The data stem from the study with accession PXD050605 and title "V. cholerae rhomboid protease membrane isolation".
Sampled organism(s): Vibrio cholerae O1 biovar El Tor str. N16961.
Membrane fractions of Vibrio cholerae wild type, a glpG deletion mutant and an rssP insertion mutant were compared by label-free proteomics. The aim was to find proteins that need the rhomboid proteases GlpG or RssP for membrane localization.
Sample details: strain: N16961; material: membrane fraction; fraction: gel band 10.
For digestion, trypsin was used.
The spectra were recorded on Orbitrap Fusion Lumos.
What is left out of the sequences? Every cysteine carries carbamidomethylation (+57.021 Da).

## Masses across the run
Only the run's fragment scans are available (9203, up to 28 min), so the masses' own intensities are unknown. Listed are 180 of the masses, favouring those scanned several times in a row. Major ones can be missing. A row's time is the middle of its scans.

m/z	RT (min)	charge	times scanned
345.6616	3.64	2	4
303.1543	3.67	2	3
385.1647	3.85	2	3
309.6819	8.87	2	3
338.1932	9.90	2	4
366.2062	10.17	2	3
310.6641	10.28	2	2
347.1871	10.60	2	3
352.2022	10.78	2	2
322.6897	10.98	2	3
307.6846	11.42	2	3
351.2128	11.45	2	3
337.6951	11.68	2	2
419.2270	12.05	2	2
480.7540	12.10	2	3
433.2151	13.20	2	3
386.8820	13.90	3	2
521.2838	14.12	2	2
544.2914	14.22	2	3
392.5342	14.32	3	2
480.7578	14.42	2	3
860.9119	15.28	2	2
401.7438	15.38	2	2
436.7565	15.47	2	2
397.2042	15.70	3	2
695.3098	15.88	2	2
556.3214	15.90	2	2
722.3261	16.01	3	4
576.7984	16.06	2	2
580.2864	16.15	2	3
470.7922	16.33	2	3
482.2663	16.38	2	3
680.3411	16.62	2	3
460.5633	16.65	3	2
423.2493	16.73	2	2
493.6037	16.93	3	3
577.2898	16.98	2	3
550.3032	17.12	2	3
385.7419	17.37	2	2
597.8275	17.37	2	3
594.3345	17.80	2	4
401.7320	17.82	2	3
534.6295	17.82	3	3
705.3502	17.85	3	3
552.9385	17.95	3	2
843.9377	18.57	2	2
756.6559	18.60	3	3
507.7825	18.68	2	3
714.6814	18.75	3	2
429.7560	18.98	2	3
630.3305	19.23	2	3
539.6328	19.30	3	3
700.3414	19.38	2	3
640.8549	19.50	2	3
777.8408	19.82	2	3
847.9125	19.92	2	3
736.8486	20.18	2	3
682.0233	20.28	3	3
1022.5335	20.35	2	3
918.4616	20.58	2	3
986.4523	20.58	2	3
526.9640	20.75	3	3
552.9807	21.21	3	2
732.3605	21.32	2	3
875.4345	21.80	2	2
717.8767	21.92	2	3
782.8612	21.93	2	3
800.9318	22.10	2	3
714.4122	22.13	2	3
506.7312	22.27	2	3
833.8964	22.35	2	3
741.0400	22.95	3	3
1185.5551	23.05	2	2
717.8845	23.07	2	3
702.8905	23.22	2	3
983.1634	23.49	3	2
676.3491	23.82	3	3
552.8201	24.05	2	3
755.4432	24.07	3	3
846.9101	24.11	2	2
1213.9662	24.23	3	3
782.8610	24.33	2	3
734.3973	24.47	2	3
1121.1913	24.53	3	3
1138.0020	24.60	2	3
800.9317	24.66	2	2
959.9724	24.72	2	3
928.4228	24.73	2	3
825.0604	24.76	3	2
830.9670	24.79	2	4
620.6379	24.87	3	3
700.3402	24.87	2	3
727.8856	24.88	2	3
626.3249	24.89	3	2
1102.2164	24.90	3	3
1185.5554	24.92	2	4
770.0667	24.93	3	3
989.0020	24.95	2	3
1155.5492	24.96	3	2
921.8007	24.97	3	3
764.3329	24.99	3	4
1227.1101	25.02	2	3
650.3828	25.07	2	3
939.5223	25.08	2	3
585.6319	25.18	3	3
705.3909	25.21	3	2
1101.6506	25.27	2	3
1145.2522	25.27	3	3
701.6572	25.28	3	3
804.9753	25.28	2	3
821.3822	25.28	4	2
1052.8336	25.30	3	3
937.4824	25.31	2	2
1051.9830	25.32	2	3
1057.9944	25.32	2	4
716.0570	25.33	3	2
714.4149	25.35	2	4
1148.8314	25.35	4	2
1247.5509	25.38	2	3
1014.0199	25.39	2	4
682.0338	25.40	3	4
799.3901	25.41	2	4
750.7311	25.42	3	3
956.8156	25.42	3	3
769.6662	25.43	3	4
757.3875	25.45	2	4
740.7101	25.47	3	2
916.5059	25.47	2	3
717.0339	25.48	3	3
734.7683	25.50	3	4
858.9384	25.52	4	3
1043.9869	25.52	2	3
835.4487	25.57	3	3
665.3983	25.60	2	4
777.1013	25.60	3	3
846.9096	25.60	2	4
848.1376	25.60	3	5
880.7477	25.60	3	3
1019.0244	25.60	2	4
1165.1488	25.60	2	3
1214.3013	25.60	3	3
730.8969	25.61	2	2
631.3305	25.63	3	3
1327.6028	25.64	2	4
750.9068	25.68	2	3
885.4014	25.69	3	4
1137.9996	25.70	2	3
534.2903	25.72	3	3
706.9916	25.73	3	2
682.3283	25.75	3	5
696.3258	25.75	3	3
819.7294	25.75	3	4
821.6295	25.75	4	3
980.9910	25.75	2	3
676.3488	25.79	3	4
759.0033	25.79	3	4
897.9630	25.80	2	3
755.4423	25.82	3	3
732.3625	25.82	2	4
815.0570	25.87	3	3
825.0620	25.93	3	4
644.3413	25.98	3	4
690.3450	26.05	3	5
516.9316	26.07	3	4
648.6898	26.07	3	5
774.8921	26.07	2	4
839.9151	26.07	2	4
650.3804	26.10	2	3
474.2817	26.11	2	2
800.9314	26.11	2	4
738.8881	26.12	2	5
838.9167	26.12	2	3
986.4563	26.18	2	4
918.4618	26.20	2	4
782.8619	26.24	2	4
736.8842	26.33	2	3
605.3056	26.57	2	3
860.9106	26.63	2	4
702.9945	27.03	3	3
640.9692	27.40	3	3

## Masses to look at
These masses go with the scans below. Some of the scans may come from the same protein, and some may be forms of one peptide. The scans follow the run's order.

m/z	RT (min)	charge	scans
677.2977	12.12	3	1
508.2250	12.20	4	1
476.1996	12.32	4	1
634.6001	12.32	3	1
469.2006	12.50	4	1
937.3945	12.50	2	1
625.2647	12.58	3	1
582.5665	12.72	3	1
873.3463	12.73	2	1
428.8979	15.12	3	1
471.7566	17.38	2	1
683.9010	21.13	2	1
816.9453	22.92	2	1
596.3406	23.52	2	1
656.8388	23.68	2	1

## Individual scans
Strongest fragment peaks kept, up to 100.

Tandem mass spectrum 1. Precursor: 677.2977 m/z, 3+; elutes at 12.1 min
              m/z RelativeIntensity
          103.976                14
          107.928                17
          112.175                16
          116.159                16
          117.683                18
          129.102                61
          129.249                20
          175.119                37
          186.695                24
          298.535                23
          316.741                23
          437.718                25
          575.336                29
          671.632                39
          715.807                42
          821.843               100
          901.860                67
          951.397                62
Proposed peptide: KVCPDCSGHDEVDEARR
Reliability: very likely, 90%
Identified fragments: 175.119 (y1+), 437.718 (y7++), 715.807 (y12++), 821.843 (y14++), 901.860 (y15++), 951.397 (y16++)

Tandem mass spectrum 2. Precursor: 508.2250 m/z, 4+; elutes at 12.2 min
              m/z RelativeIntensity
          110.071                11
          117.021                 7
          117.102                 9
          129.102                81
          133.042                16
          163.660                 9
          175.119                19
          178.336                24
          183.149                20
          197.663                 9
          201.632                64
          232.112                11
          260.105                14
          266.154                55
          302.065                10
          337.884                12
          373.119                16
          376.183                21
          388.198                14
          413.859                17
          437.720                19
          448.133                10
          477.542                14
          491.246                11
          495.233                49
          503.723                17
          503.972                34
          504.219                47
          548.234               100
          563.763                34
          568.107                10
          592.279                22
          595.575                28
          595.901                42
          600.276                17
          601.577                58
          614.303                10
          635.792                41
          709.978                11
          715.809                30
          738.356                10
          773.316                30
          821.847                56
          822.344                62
The same neutral mass as scan 1, at another charge and at about the same time. Recurring here: scan 1's y1+, y7++, y12++ and y14++.
Proposed peptide: KVCPDCSGHDEVDEARR
Reliability: near certain, 99%
Identified fragments: 110.071 (immonium H), 133.042 (immonium C(cam)), 175.119 (y1+), 201.632 (y3++), 232.112 (internal VC-CO), 260.105 (internal VC), 266.154 (y4++), 373.119 (internal CPD), 376.183 (y9+++), 388.198 (b3+), 437.720 (y7++), 477.542 (y12+++), 495.233 (y8++), 503.723 (prec-H2O++++), 503.972 (prec-NH3++++), 504.219 (prec-NH3++++ M+1), 548.234 (y14+++), 563.763 (y9++), 592.279 (y10++), 600.276 (b5+), 601.577 (y15+++), 635.792 (y11++), 715.809 (y12++), 773.316 (y13++), 821.847 (y14++), 822.344 (y14++ M+1)

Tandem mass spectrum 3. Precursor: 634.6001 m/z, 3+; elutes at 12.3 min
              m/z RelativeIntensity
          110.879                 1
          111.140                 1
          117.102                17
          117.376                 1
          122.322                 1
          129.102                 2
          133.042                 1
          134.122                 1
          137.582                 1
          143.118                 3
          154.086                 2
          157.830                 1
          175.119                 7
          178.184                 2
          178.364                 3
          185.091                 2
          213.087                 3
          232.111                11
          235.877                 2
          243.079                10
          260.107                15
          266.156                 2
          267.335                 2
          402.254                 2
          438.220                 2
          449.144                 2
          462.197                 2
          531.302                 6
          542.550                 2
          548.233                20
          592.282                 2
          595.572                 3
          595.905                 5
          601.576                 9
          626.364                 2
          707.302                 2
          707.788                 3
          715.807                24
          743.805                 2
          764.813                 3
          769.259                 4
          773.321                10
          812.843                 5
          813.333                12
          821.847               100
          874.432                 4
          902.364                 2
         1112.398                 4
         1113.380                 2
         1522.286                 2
Compared with scan 2, this peptide measures about 128.09 Da lighter. Recurring here: scan 2's y1+, y4++, y10++, y12++, y13++, y14++, y14+++ and y15+++. Moved by the same mass: scan 2's b3+ to 260.107 (b2+ here).
Proposed peptide: VCPDCSGHDEVDEARR
Reliability: near certain, 99%
Identified fragments: 133.042 (immonium C(cam)), 175.119 (y1+), 185.091 (internal PD-CO), 213.087 (internal PD), 232.111 (a2+), 260.107 (b2+), 266.156 (y4++), 402.254 (y3+), 531.302 (y4+), 548.233 (y14+++), 592.282 (y10++), 601.576 (y15+++), 707.302 (y12-NH3++), 715.807 (y12++), 764.813 (y13-NH3++), 773.321 (y13++), 812.843 (y14-H2O++), 813.333 (y14-NH3++), 821.847 (y14++), 874.432 (y7+)

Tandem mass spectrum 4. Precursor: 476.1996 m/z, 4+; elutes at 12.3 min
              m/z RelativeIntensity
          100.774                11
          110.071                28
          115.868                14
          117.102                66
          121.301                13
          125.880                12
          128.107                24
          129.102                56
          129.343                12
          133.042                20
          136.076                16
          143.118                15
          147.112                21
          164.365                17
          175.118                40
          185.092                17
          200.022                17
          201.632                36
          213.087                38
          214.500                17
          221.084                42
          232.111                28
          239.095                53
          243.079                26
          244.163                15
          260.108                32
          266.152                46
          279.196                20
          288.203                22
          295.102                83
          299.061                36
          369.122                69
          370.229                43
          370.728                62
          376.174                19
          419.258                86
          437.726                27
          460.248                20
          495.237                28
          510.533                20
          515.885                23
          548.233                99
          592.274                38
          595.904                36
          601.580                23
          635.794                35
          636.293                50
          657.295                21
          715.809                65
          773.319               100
The same neutral mass as scan 3, in a different charge state and at about the same time. Shared peaks include that scan's b2+, y1+, y4++, y10++, y12++, y13++, y14+++ and y15+++.
Proposed peptide: VCPDCSGHDEVDEARR
Reliability: very likely, 90%
Identified fragments: 110.071 (immonium H), 133.042 (immonium C(cam)), 175.118 (y1+), 201.632 (y3++), 232.111 (a2+), 260.108 (b2+), 266.152 (y4++), 376.174 (y9+++), 437.726 (y7++), 495.237 (y8++), 515.885 (y13+++), 548.233 (y14+++), 592.274 (y10++), 601.580 (y15+++), 635.794 (y11++), 636.293 (y11++ M+1), 715.809 (y12++), 773.319 (y13++)

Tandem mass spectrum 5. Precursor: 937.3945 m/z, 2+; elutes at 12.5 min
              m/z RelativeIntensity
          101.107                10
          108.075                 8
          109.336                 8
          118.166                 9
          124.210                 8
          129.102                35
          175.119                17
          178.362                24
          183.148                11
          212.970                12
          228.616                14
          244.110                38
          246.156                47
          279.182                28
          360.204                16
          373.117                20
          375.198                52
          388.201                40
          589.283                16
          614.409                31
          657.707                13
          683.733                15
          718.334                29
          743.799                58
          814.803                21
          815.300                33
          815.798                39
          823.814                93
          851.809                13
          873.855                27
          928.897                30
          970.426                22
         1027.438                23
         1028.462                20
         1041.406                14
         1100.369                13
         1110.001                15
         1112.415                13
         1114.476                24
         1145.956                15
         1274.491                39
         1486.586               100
Relative to scan 2, the neutral mass is about 156.10 Da lighter. The peaks in common include scan 2's b3+ and y1+. Moved by the same mass, divided by the ion's charge: scan 2's y14++ to 743.799 (y13++ here).
Proposed peptide: KVCPDCSGHDEVDEAR
Reliability: near certain, 99%
Identified fragments: 101.107 (a1+), 175.119 (y1+), 246.156 (y2+), 360.204 (a3+), 373.117 (internal CPD), 375.198 (y3+), 388.201 (b3+), 589.283 (y5+), 718.334 (y6+), 743.799 (y13++), 814.803 (y14-H2O++), 815.300 (y14-NH3++), 815.798 (y14-NH3++ M+1), 823.814 (y14++), 928.897 (prec-NH3++), 970.426 (y8+), 1027.438 (y9+), 1041.406 (b9+), 1114.476 (y10+), 1274.491 (y11+), 1486.586 (y13+)

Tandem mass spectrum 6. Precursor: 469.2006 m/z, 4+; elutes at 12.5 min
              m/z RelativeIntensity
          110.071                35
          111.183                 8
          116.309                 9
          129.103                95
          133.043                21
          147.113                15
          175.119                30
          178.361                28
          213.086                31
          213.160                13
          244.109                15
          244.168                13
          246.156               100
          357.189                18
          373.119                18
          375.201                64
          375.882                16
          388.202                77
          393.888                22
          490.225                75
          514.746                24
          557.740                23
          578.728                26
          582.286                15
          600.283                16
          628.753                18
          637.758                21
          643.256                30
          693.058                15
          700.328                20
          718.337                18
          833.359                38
Same neutral mass as scan 5, at another charge and at about the same time. Shared peaks include scan 5's b3+, y1+, y2+, y3+ and y6+.
Proposed peptide: KVCPDCSGHDEVDEAR
Reliability: near certain, 99%
Identified fragments: 110.071 (immonium H), 133.043 (immonium C(cam)), 175.119 (y1+), 213.086 (internal PD), 246.156 (y2+), 357.189 (y3-H2O+), 373.119 (internal CPD), 375.201 (y3+), 388.202 (b3+), 490.225 (y4+), 557.740 (y10++), 578.728 (b10++), 600.283 (b5+), 628.753 (y11-H2O++), 637.758 (y11++), 643.256 (b11++), 700.328 (y6-H2O+), 718.337 (y6+), 833.359 (y7+)

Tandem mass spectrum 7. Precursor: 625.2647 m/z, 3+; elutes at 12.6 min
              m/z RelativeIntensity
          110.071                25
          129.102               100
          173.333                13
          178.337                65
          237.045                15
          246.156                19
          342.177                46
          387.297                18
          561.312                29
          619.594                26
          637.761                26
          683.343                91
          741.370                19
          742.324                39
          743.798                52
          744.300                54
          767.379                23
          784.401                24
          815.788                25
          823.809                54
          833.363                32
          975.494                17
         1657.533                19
Same neutral mass as scan 6, in a different charge state and at about the same time. Shared peaks include scan 6's y2+, y7+ and y11++.
Proposed peptide: KVCPDCSGHDEVDEAR
Reliability: very likely, 90%
Identified fragments: 110.071 (immonium H), 246.156 (y2+), 619.594 (prec-NH3+++), 637.761 (y11++), 743.798 (y13++), 744.300 (y13++ M+1), 823.809 (y14++), 833.363 (y7+)

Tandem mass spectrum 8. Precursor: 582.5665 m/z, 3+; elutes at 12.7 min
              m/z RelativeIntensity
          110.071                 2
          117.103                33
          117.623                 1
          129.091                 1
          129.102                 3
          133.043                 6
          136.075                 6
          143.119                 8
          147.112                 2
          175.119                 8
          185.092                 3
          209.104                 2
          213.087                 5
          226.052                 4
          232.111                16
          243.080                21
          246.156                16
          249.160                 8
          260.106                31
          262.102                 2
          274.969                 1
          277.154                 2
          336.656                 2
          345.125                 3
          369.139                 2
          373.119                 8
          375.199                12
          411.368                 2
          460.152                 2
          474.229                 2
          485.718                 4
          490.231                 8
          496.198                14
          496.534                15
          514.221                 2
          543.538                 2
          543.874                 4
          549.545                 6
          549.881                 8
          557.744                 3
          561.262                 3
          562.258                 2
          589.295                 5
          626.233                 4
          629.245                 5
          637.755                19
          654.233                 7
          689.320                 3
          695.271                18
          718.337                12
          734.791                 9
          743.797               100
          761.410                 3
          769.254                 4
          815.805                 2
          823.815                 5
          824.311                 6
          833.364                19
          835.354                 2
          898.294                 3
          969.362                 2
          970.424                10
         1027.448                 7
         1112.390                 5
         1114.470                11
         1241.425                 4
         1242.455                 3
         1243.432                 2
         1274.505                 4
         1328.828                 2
Against scan 7, this peptide measures about 128.09 Da lighter. Shared peaks include scan 7's y2+, y7+, y11++, y13++ and y14++.
Proposed peptide: VCPDCSGHDEVDEAR
Reliability: near certain, 99%
Identified fragments: 110.071 (immonium H), 133.043 (immonium C(cam)), 175.119 (y1+), 185.092 (internal PD-CO), 213.087 (internal PD), 232.111 (a2+), 246.156 (y2+), 260.106 (b2+), 373.119 (internal CPD), 375.199 (y3+), 460.152 (internal PDCS), 485.718 (y8++), 490.231 (y4+), 496.198 (y13+++), 496.534 (y13+++ M+1), 514.221 (y9++), 549.545 (y14+++), 549.881 (y14+++ M+1), 557.744 (y10++), 589.295 (y5+), 629.245 (y11-NH3++), 637.755 (y11++), 654.233 (internal PDCSGH), 695.271 (y12++), 718.337 (y6+), 734.791 (y13-H2O++), 743.797 (y13++), 823.815 (y14++), 824.311 (y14++ M+1), 833.364 (y7+), 970.424 (y8+), 1027.448 (y9+), 1114.470 (y10+), 1274.505 (y11+)

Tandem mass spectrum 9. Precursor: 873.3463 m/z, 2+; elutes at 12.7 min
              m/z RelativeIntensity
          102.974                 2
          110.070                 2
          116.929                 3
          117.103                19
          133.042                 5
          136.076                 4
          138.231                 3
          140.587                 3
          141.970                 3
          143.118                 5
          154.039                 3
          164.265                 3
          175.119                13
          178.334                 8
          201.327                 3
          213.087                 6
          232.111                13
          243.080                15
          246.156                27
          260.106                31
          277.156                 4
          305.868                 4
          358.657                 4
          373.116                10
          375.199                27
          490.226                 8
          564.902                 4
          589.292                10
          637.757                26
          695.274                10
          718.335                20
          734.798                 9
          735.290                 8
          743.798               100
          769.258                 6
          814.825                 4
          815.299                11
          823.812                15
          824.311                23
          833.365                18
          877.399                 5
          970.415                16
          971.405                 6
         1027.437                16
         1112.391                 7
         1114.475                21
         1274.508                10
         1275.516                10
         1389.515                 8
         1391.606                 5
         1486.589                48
Same neutral mass as scan 8, in a different charge state and at about the same time. Recurring here: scan 8's y8+, y9+, y10+, y11+, y11++, y12++, y13++ and y14++.
Proposed peptide: VCPDCSGHDEVDEAR
Reliability: near certain, 99%
Identified fragments: 110.070 (immonium H), 133.042 (immonium C(cam)), 175.119 (y1+), 213.087 (internal PD), 232.111 (a2+), 246.156 (y2+), 260.106 (b2+), 373.116 (internal CPD), 375.199 (y3+), 490.226 (y4+), 589.292 (y5+), 637.757 (y11++), 695.274 (y12++), 718.335 (y6+), 734.798 (y13-H2O++), 735.290 (y13-NH3++), 743.798 (y13++), 815.299 (y14-NH3++), 823.812 (y14++), 824.311 (y14++ M+1), 833.365 (y7+), 970.415 (y8+), 1027.437 (y9+), 1114.475 (y10+), 1274.508 (y11+), 1275.516 (y11+ M+1), 1486.589 (y13+)

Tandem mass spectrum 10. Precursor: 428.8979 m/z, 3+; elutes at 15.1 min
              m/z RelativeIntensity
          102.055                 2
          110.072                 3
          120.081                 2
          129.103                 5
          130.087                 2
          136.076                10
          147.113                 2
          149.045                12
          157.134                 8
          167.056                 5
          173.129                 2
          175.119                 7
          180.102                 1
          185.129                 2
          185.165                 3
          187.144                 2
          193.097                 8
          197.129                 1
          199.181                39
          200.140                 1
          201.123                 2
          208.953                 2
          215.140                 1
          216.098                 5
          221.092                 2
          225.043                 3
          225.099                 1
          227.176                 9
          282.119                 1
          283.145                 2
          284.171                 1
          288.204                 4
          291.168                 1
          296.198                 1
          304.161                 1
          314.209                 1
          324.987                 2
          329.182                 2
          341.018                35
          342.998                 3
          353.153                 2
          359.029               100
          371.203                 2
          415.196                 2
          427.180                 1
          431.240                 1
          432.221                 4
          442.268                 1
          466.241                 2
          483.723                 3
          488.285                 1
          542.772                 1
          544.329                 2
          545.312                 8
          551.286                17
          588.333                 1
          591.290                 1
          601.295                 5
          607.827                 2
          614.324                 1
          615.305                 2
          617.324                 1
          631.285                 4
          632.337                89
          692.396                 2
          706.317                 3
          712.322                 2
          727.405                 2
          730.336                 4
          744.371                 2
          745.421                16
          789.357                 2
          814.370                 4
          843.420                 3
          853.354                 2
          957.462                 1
Proposed peptide: LLTNLETESHK
Reliability: near certain, 99%
Identified fragments: 102.055 (immonium E), 110.072 (immonium H), 129.103 (y1-H2O+), 130.087 (y1-NH3+), 147.113 (y1+), 199.181 (a2+), 227.176 (b2+), 284.171 (y2+), 371.203 (y3+), 442.268 (b4+), 601.295 (y5+), 712.322 (y6-H2O+), 730.336 (y6+), 843.420 (y7+), 957.462 (y8+)
Probable second peptide in the scan: IISIQER (2+), giving 175.119 (y1+), 304.161 (y2+), 314.209 (b3+), 432.221 (y3+), 632.337 (y5+), 745.421 (y6+)

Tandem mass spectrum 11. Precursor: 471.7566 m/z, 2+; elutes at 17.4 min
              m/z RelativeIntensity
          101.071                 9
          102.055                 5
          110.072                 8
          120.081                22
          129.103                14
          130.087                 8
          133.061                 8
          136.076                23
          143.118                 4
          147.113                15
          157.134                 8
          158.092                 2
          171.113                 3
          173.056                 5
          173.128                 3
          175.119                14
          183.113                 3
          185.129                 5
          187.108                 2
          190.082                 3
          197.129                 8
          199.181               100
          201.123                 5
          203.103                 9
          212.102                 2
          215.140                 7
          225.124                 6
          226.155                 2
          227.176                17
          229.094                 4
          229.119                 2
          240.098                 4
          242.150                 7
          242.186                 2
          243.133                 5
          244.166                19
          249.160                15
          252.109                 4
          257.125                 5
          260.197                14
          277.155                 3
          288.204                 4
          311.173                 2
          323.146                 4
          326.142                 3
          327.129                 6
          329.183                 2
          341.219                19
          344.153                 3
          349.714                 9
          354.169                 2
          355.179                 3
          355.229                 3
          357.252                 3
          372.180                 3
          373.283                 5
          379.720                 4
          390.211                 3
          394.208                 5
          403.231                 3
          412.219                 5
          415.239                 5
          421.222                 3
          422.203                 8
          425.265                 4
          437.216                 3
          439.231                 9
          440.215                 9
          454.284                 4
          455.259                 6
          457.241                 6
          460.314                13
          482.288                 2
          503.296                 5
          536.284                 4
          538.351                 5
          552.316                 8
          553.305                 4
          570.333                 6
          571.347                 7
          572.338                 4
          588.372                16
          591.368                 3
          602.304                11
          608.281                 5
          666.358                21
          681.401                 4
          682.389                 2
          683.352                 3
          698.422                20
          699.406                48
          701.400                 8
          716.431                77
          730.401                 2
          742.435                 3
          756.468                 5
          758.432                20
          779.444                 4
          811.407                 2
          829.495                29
Proposed peptide: YLYLSQR
Reliability: very likely, 90%
Identified fragments: 101.071 (immonium Q), 136.076 (immonium Y), 158.092 (y1-NH3+), 175.119 (y1+), 249.160 (a2+), 277.155 (b2+), 390.211 (y3+), 440.215 (b3+), 503.296 (y4+), 553.305 (b4+), 666.358 (y5+), 779.444 (y6+)
Probable second peptide in the scan: LIQQSILK (2+), giving 147.113 (y1+), 227.176 (b2+), 260.197 (y2+), 373.283 (y3+), 460.314 (y4+), 588.372 (y5+), 716.431 (y6+)

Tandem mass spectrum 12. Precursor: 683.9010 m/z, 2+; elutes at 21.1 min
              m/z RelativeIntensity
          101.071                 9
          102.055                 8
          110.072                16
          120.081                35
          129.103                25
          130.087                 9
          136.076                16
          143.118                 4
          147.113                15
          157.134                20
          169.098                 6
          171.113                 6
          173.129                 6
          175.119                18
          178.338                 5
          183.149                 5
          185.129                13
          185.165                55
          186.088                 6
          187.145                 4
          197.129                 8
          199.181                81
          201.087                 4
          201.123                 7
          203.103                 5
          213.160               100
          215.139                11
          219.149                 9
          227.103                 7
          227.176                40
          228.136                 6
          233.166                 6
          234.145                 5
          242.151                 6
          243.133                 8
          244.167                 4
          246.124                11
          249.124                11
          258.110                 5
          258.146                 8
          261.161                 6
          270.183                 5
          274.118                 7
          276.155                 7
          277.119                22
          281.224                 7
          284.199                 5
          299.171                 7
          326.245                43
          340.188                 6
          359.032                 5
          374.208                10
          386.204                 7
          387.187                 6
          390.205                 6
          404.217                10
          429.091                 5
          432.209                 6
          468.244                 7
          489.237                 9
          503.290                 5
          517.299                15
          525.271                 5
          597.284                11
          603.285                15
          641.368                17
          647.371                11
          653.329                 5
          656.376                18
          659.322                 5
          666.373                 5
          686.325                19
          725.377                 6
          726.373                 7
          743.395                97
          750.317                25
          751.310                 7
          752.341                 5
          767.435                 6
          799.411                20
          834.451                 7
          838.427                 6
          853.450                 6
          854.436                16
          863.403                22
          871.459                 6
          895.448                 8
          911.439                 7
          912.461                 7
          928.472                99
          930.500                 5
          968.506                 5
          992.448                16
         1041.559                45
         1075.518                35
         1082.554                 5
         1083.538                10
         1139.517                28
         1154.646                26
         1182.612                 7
Proposed peptide: VLLIGQPELQEK
Reliability: near certain, 99%
Identified fragments: 101.071 (immonium Q), 102.055 (immonium E), 129.103 (y1-H2O+), 130.087 (y1-NH3+), 147.113 (y1+), 185.165 (a2+), 213.160 (b2+), 258.146 (y2-H2O+), 276.155 (y2+), 284.199 (internal LIG), 299.171 (internal IGQ), 326.245 (b3+), 340.188 (internal PEL), 386.204 (y3-H2O+), 387.187 (y3-NH3+), 404.217 (y3+), 468.244 (internal QPEL), 517.299 (y4+), 726.373 (y6-NH3+), 743.395 (y6+), 853.450 (y7-H2O+), 871.459 (y7+), 928.472 (y8+), 1041.559 (y9+), 1154.646 (y10+)

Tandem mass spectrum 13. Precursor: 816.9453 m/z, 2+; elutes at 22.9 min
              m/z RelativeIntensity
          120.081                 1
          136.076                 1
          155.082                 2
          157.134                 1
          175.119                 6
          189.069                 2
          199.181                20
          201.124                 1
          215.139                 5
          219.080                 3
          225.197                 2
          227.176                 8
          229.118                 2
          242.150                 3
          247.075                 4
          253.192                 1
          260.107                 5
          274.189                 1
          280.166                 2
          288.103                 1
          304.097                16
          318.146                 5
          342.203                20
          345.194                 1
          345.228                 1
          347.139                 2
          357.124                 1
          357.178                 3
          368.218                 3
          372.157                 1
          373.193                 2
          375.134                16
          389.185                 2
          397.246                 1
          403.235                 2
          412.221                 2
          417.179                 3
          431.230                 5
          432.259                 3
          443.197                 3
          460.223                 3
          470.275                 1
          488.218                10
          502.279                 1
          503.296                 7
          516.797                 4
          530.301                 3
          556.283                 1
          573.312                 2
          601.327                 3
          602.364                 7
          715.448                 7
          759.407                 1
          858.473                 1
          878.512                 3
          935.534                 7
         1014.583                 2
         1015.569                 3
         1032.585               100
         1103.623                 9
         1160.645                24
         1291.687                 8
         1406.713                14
Proposed peptide: LIDMGAPGYLVASAVR
Reliability: near certain, 99%
Identified fragments: 136.076 (immonium Y), 155.082 (internal PG), 175.119 (y1+), 189.069 (internal MG), 199.181 (a2+), 201.124 (internal ID-CO), 219.080 (internal DM-CO), 227.176 (b2+), 229.118 (internal ID), 247.075 (internal DM), 260.107 (internal MGA), 274.189 (y2+), 304.097 (internal DMG), 318.146 (internal PGY), 342.203 (b3+), 345.228 (y3+), 375.134 (internal DMGA), 389.185 (internal APGY), 417.179 (internal IDMG), 431.230 (internal PGYL), 432.259 (y4+), 503.296 (y5+), 516.797 (y10++), 530.301 (internal PGYLV), 602.364 (y6+), 715.448 (y7+), 878.512 (y8+), 935.534 (y9+), 1014.583 (y10-H2O+), 1015.569 (y10-NH3+), 1032.585 (y10+), 1103.623 (y11+), 1160.645 (y12+), 1291.687 (y13+), 1406.713 (y14+)

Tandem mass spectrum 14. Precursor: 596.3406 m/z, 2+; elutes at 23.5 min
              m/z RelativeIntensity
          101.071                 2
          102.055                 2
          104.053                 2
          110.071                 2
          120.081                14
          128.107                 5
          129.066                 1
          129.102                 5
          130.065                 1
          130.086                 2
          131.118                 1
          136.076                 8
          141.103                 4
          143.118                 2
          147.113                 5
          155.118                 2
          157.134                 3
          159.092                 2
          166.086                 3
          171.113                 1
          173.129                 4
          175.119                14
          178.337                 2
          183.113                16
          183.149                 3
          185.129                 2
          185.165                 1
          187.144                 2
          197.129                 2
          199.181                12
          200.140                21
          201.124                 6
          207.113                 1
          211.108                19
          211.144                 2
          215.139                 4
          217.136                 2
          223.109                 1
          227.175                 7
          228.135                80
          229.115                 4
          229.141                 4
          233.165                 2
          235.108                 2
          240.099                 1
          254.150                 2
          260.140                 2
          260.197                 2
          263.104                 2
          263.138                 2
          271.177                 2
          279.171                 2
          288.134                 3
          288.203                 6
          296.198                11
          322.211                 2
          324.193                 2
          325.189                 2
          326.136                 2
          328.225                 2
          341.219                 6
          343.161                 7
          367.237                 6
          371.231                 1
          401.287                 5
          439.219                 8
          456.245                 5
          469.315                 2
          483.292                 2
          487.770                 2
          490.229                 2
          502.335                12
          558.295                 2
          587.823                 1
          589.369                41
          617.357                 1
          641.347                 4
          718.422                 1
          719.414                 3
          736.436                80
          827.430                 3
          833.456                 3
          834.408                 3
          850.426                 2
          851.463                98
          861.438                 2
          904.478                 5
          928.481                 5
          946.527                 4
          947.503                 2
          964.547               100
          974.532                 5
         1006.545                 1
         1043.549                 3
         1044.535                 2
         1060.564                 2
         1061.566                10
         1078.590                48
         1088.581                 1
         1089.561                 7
Proposed peptide: INLDFSTLLR
Reliability: near certain, 99%
Identified fragments: 120.081 (immonium F), 175.119 (y1+), 187.144 (internal TL-CO), 197.129 (internal TL-H2O), 199.181 (internal LL-CO), 200.140 (a2+), 207.113 (internal FS-CO), 211.108 (b2-NH3+), 215.139 (internal TL), 227.175 (internal LL), 228.135 (b2+), 235.108 (internal FS), 263.104 (internal DF), 271.177 (y2-NH3+), 288.203 (y2+), 324.193 (b3-NH3+), 328.225 (internal TLL), 341.219 (b3+), 343.161 (internal NLD), 401.287 (y3+), 439.219 (b4-NH3+), 456.245 (b4+), 490.229 (internal NLDF), 502.335 (y4+), 587.823 (prec-NH3++), 589.369 (y5+), 718.422 (y6-H2O+), 719.414 (y6-NH3+), 736.436 (y6+), 833.456 (y7-H2O+), 851.463 (y7+), 904.478 (b8+), 946.527 (y8-H2O+), 964.547 (y8+), 1061.566 (y9-NH3+), 1078.590 (y9+)

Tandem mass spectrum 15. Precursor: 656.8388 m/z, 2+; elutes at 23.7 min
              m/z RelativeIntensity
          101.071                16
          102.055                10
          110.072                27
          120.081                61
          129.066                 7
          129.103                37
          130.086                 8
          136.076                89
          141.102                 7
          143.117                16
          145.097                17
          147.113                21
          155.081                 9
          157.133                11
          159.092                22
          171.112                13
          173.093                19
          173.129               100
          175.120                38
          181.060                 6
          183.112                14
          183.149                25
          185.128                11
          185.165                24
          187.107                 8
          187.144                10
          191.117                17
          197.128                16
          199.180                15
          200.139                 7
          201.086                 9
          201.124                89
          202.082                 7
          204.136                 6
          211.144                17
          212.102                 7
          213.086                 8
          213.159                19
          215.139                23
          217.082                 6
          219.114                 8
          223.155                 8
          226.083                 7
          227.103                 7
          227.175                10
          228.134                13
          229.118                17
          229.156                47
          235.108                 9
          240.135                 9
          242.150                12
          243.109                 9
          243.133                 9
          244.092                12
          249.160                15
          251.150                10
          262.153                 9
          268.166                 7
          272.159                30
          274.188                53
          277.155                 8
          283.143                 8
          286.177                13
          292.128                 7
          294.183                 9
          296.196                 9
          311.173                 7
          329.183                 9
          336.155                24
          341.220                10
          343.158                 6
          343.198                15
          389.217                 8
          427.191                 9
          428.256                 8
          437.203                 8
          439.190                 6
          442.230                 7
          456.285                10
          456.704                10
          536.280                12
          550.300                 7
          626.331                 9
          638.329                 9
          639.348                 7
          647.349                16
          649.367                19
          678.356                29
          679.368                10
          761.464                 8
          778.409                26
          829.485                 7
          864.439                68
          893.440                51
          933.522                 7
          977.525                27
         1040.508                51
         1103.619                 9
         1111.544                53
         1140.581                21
Proposed peptide: TAYLWQEVFR
Reliability: very likely, 95%
Identified fragments: 101.071 (immonium Q), 102.055 (immonium E), 120.081 (immonium F), 136.076 (immonium Y), 145.097 (a2+), 155.081 (b2-H2O+), 159.092 (immonium W), 173.093 (b2+), 175.120 (y1+), 336.155 (b3+), 550.300 (y4+), 678.356 (y5+), 864.439 (y6+), 977.525 (y7+), 1140.581 (y8+)
Probable second peptide in the scan: SLAFDELFDVR (2+), giving 201.124 (b2+), 272.159 (b3+), 274.188 (y2+), 389.217 (y3+), 649.367 (y5+), 778.409 (y6+), 893.440 (y7+), 1040.508 (y8+), 1111.544 (y9+)

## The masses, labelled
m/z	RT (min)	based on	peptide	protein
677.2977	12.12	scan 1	KVCPDCSGHDEVDEARR	MSHA biogenesis protein MshE (Q9KUV7)
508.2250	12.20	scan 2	KVCPDCSGHDEVDEARR	MSHA biogenesis protein MshE (Q9KUV7)
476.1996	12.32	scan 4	VCPDCSGHDEVDEARR	MSHA biogenesis protein MshE (Q9KUV7)
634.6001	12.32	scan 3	VCPDCSGHDEVDEARR	MSHA biogenesis protein MshE (Q9KUV7)
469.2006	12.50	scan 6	KVCPDCSGHDEVDEAR	MSHA biogenesis protein MshE (Q9KUV7)
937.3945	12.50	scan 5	KVCPDCSGHDEVDEAR	MSHA biogenesis protein MshE (Q9KUV7)
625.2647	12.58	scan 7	KVCPDCSGHDEVDEAR	MSHA biogenesis protein MshE (Q9KUV7)
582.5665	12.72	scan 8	VCPDCSGHDEVDEAR	MSHA biogenesis protein MshE (Q9KUV7)
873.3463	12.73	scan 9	VCPDCSGHDEVDEAR	MSHA biogenesis protein MshE (Q9KUV7)
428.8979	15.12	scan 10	LLTNLETESHK	General secretion pathway protein A (Q9KPC7)
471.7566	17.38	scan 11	YLYLSQR	General secretion pathway protein A (Q9KPC7)
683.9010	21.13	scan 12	VLLIGQPELQEK	General secretion pathway protein A (Q9KPC7)
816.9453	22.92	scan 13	LIDMGAPGYLVASAVR	MSHA biogenesis protein MshE (Q9KUV7)
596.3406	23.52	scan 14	INLDFSTLLR	MSHA biogenesis protein MshE (Q9KUV7)
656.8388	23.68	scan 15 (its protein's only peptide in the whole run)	TAYLWQEVFR	Type I restriction enzyme HsdR, putative (Q9KR78) (rests on one peptide)

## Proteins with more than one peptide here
- Scans 1, 2, 3, 4, 5, 6, 7, 8, 9, 13 and 14: 6 peptides of MSHA biogenesis protein MshE (VC_0405, Q9KUV7). These scans cover residues 370-379, 429-444 and 454-470 of its 575 residues.
- Scans 10, 11 and 12: 3 peptides of General secretion pathway protein A (VC_2445, Q9KPC7). These scans cover residues 21-27, 145-155 and 159-170 of its 529 residues.